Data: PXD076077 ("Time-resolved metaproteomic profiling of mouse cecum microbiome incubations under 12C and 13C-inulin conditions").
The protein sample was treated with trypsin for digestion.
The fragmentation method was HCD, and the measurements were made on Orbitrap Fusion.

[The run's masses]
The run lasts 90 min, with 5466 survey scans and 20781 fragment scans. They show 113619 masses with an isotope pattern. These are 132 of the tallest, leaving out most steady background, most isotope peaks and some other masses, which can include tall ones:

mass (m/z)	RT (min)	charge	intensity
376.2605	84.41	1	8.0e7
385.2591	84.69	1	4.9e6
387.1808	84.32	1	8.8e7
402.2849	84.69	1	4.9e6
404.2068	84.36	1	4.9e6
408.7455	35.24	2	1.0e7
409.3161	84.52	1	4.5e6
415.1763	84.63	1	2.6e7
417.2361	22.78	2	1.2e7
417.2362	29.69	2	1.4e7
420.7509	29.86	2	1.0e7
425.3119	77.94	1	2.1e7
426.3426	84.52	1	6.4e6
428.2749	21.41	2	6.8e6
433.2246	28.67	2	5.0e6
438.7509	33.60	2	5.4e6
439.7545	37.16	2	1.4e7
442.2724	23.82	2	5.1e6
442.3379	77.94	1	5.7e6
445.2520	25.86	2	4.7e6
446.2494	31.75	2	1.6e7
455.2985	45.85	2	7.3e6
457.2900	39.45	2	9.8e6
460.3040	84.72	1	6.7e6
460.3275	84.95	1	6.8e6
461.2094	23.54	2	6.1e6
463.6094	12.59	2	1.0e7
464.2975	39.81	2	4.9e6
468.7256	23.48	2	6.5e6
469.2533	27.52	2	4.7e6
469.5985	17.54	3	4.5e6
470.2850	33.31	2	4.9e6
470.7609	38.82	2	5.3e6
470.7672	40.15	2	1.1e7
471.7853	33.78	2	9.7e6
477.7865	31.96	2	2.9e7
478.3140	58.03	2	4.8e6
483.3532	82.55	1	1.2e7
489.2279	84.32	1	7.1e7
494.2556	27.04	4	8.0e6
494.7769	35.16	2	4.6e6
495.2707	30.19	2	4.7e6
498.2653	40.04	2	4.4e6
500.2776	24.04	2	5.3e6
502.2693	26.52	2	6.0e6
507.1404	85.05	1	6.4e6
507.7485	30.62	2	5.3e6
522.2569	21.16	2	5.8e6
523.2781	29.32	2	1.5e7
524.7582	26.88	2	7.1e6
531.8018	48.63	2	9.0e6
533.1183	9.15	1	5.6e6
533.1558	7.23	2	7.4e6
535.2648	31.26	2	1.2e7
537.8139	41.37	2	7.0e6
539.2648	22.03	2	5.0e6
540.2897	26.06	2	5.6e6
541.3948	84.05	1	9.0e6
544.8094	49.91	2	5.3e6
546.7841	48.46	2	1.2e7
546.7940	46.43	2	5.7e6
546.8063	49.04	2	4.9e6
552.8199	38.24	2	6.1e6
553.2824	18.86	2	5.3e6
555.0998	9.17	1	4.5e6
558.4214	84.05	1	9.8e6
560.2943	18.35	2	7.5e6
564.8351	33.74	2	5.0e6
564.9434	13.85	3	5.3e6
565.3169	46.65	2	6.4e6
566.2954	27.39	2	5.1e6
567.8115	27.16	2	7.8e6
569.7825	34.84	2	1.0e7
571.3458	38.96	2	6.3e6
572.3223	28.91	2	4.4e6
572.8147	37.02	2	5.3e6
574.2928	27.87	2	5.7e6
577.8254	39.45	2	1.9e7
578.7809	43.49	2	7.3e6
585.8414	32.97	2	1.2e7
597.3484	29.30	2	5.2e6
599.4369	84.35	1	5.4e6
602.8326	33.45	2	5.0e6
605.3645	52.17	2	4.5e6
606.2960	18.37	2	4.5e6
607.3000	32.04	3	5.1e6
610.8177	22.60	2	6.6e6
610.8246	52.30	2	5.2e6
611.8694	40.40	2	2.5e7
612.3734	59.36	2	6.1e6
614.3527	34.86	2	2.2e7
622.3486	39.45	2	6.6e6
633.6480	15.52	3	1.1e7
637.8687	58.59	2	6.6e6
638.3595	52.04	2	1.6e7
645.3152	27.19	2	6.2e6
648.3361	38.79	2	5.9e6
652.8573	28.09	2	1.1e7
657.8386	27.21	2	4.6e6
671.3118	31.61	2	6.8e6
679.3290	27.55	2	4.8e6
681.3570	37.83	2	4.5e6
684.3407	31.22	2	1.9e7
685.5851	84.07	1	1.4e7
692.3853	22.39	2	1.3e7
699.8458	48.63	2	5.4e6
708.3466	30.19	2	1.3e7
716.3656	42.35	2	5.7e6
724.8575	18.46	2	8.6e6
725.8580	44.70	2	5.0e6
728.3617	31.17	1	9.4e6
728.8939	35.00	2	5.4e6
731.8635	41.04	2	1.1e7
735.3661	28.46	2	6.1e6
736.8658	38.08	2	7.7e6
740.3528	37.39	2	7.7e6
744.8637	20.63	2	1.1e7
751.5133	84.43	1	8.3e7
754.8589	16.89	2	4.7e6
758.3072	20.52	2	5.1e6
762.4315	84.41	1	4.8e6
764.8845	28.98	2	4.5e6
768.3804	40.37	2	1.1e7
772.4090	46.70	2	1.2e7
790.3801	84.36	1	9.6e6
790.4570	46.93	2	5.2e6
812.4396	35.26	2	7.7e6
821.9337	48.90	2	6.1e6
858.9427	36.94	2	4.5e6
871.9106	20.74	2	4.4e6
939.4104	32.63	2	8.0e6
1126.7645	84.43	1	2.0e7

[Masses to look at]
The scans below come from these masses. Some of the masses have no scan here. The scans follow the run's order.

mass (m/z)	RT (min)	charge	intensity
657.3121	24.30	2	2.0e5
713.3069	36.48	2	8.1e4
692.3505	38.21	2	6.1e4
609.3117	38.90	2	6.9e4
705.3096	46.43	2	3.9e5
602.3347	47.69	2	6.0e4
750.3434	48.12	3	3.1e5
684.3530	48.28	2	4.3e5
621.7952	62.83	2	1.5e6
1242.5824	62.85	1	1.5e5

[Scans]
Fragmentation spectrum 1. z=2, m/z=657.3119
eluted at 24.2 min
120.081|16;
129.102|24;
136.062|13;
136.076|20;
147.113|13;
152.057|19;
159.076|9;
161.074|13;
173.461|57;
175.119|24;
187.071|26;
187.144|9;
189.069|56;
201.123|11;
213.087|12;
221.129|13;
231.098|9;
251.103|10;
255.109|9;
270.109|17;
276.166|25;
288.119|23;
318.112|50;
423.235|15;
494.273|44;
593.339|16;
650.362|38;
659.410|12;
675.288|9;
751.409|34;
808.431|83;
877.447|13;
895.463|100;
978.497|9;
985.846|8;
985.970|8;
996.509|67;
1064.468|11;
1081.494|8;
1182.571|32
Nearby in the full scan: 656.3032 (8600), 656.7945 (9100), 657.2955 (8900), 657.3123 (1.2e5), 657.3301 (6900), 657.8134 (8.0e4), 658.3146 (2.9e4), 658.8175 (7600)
Ion assignments: y1 +R = 175.119, y2 +T = 276.166, y3 +F = 423.235, y4 +A = 494.273, y5 +V = 593.339, y6 +G = 650.362, y7 +T = 751.409, y8 +G = 808.431, y9 +S = 895.463, y10 +T = 996.509, y12 +GE = 1182.571, b2 +MG = 189.069, b3 +E = 318.112, y9-H2O = 877.447, y10-H2O = 978.497, a2 = 161.074, internal GT = 159.076, internal GE = 187.071, internal ET-H2O = 213.087, internal ET = 231.098, internal GET-H2O = 270.109, internal GET = 288.119, imm. F = 120.081
Best hit: MGETSGTGVAFTR
Probability: 99%

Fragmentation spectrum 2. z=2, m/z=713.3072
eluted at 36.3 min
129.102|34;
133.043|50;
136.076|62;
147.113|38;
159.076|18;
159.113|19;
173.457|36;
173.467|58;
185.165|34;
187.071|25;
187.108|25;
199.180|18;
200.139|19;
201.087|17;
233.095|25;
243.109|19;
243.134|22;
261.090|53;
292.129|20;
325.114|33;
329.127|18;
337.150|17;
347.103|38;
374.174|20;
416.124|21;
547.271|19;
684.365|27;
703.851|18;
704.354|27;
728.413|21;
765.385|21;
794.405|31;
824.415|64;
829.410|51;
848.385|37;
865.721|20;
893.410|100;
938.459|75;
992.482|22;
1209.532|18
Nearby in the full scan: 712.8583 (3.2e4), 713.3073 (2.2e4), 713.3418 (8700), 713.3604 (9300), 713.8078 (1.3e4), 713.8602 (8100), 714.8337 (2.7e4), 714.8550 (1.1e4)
Ion assignments: y1 +K = 147.113, y7 = 893.410, y8 +V = 992.482, b2 +DA = 187.071, b3 +C(+57.02) = 347.103, y1-H2O = 129.102, y7-CH4SO = 829.410, b4-H2O = 416.124, a2 = 159.076, internal MEI = 374.174, imm. C(cam) = 133.043
Best hit: DAC(+57.02)SVPMEIM(+15.99)EK
Probability: 55%
Not ruled out: DAC(+57.02)SVPM(+15.99)EIMEK, probability 35%
Too few site-determining ions to place the modification firmly.

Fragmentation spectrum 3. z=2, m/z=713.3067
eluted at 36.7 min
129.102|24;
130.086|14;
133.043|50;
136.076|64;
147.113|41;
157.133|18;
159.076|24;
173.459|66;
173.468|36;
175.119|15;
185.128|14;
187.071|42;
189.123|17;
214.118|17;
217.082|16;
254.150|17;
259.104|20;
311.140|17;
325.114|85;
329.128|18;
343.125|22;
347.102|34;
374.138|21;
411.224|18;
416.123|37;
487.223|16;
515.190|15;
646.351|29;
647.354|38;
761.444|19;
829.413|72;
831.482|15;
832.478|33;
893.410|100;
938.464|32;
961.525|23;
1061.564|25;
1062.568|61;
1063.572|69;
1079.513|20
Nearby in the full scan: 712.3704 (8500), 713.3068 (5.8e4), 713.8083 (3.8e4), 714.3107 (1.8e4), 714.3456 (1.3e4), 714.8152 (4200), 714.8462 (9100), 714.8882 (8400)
Ion assignments: y1 +K = 147.113, y7 = 893.410, y9 +SV = 1079.513, b2 +DA = 187.071, b3 +C(+57.02) = 347.102, y1-H2O = 129.102, y1-NH3 = 130.086, y7-CH4SO = 829.413, b4-H2O = 416.123, b5-H2O = 515.190, a2 = 159.076, internal PM(+15.99)E = 374.138, internal PM(+15.99)EI = 487.223, imm. C(cam) = 133.043
Best hit: DAC(+57.02)SVPM(+15.99)EIMEK
Probability: 45%
Not ruled out: DAC(+57.02)SVPMEIM(+15.99)EK, probability 45%
Too few site-determining ions to place the modification firmly.

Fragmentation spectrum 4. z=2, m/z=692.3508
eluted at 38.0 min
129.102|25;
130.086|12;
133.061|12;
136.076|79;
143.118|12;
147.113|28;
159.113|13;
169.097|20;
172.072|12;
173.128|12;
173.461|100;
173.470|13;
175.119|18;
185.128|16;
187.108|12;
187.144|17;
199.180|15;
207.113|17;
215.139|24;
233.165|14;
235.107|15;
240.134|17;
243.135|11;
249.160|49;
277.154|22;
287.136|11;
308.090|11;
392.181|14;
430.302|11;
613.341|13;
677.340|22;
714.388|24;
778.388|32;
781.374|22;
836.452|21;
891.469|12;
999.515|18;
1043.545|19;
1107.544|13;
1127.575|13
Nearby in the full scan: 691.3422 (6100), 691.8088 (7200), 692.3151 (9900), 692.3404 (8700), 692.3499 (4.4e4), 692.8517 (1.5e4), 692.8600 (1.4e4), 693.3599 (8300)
Ion assignments: y1 +R = 175.119, y6 = 677.340, y7 +T = 778.388, y8 +L = 891.469, y10 +DT = 1107.544, b2 +LY = 277.154, b3 +D = 392.181, y6-CH4SO = 613.341, y7-CH4SO = 714.388, y10-CH4SO = 1043.545, a2 = 249.160, imm. Y = 136.076
Best hit: LYDTLTGIQM(+15.99)GR
Probability: 99%

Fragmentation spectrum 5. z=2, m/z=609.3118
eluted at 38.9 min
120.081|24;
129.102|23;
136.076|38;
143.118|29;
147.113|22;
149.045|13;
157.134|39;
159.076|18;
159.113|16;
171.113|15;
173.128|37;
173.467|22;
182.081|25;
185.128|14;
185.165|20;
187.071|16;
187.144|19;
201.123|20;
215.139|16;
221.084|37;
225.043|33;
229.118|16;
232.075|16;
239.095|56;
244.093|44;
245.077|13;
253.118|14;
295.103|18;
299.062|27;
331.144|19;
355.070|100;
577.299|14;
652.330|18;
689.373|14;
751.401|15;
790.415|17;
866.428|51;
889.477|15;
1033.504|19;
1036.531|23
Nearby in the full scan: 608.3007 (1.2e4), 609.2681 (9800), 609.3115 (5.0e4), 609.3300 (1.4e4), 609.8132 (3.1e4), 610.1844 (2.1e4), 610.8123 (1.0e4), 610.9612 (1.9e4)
Ion assignments: y1 +Y = 182.081, y2 +A = 253.118, y5 +PQV = 577.299, b2 +VE = 229.118, b9 = 866.428, a2 = 201.123, imm. Y = 136.076
Best hit: VEANVGAPQVAY
Probability: 80%

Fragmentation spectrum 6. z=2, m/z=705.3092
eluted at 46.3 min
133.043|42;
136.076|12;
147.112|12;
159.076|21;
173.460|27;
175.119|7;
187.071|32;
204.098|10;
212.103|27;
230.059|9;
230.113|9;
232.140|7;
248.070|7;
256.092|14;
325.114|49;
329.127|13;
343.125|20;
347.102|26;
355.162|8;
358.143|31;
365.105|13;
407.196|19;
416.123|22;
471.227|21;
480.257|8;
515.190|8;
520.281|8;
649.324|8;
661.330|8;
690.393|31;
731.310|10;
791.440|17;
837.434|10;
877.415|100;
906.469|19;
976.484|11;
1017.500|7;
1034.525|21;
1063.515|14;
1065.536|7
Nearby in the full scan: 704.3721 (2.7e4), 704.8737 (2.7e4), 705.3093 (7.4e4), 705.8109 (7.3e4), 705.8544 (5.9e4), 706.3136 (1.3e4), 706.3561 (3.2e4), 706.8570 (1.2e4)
Ion assignments: y1 +K = 147.112, y3 +ME = 407.196, y4 +I = 520.281, y5 +E = 649.324, y7 +PM = 877.415, y8 +V = 976.484, y9 +S = 1063.515, b2 +DA = 187.071, b3 +C(+57.02) = 347.102, b4-H2O = 416.123, b5-H2O = 515.190, a2 = 159.076, internal PME = 358.143, internal PMEI = 471.227, internal PMEIME = 731.310, imm. C(cam) = 133.043
Best hit: DAC(+57.02)SVPMEIMEK
Probability: 99%

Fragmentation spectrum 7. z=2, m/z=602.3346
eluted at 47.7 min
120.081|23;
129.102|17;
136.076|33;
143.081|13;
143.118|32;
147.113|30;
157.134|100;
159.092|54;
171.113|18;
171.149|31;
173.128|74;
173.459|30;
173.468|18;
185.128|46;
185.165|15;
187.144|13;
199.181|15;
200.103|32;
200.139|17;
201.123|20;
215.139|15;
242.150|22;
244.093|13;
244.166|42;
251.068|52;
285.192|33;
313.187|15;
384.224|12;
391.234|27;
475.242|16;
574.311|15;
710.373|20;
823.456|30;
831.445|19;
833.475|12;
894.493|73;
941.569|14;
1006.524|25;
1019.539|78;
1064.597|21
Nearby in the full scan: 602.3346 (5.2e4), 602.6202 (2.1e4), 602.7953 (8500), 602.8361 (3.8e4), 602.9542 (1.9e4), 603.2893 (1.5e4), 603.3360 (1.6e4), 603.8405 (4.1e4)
Ion assignments: y1 +K = 147.113, y2 +P = 244.166, y3 +F = 391.234, y7 = 833.475, y9 +GE = 1019.539, b2 +AL = 185.128, b3 +G = 242.150, y1-H2O = 129.102, a2 = 157.134, imm. F = 120.081
Best hit: ALGEETLVFPK
Probability: 50%
Not ruled out: AIGEETLVFPK, probability 50%
I/L variants: identical fragment masses.

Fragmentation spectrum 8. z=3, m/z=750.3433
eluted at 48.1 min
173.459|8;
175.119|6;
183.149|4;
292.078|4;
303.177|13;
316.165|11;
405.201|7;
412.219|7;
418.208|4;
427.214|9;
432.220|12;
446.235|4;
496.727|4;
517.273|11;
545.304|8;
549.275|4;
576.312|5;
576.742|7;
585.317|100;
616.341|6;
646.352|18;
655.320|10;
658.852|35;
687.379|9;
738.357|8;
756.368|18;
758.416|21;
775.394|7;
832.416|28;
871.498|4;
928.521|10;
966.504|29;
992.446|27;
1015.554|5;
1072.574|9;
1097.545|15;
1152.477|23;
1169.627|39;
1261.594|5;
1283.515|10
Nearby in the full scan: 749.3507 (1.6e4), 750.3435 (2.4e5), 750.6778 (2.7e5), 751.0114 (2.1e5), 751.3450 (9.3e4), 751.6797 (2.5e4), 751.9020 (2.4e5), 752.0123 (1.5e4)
Ion assignments: y1 +R = 175.119, y2 +Q = 303.177, y3 +E = 432.220, y4 +L = 545.304, y5 +T = 646.352, y6 +E = 775.394, y7 +G = 832.416, y8 +C(+57.02) = 992.446, y8++ = 496.727, y9 +C(+57.02) = 1152.477, y9++ = 576.742, y10 +M = 1283.515, b6 = 655.320, b7 +T = 756.368, b8++ +P = 427.214, b9 +I = 966.504, b10 +M = 1097.545, b10++ = 549.275, b7-H2O = 738.357, b8-H2O++ = 418.208, internal MC(+57.02) = 292.078
Best hit: AFEHGITPIMC(+57.02)C(+57.02)GETLEQR
Probability: 99%

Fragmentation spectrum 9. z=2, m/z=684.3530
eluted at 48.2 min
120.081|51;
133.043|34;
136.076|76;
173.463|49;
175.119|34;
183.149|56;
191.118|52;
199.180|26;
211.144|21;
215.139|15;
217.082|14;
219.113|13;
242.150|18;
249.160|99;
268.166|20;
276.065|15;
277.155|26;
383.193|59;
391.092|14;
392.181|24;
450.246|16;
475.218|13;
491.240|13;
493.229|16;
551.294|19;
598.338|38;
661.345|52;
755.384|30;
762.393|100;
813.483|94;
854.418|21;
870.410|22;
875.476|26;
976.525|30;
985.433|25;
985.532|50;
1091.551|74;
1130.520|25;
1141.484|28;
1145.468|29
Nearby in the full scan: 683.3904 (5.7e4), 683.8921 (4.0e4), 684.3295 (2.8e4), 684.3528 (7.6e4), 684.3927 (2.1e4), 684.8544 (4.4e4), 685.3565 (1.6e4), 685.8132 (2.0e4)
Against scan 4, this peptide measures about 16.00 Da lighter. Shared peaks include scan 4's b2, b3 and y1. Moved by the same mass: scan 4's y6 to 661.345, y7 to 762.393, y8 to 875.476, y10 to 1091.551.
Ion assignments: y1 +R = 175.119, y4 +QMG = 491.240, y6 +GI = 661.345, y7 +T = 762.393, y8 +L = 875.476, y9 +T = 976.525, y10 +D = 1091.551, b2 +LY = 277.155, b3 +D = 392.181, b4 +T = 493.229, b4-H2O = 475.218, a2 = 249.160, internal TL = 215.139, internal DT = 217.082, internal IQ = 242.150, imm. Y = 136.076
Best hit: LYDTLTGIQMGR
Probability: 99%

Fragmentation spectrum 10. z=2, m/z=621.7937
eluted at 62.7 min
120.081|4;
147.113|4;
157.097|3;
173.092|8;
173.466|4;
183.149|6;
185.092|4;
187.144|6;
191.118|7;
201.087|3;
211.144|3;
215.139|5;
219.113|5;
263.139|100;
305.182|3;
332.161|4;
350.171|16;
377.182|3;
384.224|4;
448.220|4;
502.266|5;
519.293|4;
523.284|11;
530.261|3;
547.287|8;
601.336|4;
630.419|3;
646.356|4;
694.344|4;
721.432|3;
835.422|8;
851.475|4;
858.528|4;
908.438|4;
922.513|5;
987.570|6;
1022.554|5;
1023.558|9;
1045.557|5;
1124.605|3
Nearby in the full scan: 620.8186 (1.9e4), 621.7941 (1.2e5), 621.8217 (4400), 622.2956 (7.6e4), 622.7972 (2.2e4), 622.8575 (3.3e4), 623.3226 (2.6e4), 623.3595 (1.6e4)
Ion assignments: y2 +PF = 263.139, y3 +S = 350.171, b2 +VG = 157.097, b4 +LN = 384.224, b5 +Y = 547.287, b6 +V = 646.356, y3-H2O = 332.161, b5-NH3 = 530.261, a5 = 519.293, internal SP = 185.092, internal NYV = 377.182, internal GLNY = 448.220, imm. F = 120.081
Best hit: VGLNYVSC(+57.02)SPF
Probability: 99%

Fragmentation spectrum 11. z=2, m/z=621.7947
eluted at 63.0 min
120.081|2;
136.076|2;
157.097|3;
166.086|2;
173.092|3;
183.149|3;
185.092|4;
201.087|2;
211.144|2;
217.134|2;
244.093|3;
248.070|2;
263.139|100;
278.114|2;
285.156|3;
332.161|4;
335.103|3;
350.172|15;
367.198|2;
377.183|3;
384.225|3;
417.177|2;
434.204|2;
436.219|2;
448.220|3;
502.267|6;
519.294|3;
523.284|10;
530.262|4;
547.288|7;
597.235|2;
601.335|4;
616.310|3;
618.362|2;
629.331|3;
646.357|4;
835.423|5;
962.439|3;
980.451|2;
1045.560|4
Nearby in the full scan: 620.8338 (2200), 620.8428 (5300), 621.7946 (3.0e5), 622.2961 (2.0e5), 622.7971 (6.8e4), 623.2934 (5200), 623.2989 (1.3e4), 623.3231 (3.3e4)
Same precursor as scan 10 and at about the same time. Recurring here: that scan's b2, b4, b5, b6, y2 and y3.
Ion assignments: y1 +F = 166.086, y2 +P = 263.139, y3 +S = 350.172, y5 +SC(+57.02) = 597.235, b2 +VG = 157.097, b4 +LN = 384.225, b5 +Y = 547.288, b6 +V = 646.357, b9 +SC(+57.02)S = 980.451, y3-H2O = 332.161, b4-NH3 = 367.198, b5-NH3 = 530.262, b6-NH3 = 629.331, b9-H2O = 962.439, a5 = 519.294, a6 = 618.362, internal SP = 185.092, internal SC(+57.02) = 248.070, internal NY = 278.114, internal GLN = 285.156, internal SC(+57.02)S = 335.103, internal NYV = 377.183, internal GLNY = 448.220, imm. F = 120.081, imm. Y = 136.076
Best hit: VGLNYVSC(+57.02)SPF
Probability: 99%

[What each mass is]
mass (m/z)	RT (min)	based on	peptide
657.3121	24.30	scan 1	MGETSGTGVAFTR
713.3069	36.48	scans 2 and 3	DAC(+57.02)SVPMEIM(+15.99)EK (site uncertain)
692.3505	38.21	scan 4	LYDTLTGIQM(+15.99)GR
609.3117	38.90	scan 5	VEANVGAPQVAY (uncertain)
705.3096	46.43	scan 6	DAC(+57.02)SVPMEIMEK
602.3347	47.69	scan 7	ALGEETLVFPK (I or L uncertain)
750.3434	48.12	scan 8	AFEHGITPIMC(+57.02)C(+57.02)GETLEQR
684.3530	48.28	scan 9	LYDTLTGIQMGR
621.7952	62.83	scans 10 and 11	VGLNYVSC(+57.02)SPF
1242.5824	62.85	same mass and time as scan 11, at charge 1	VGLNYVSC(+57.02)SPF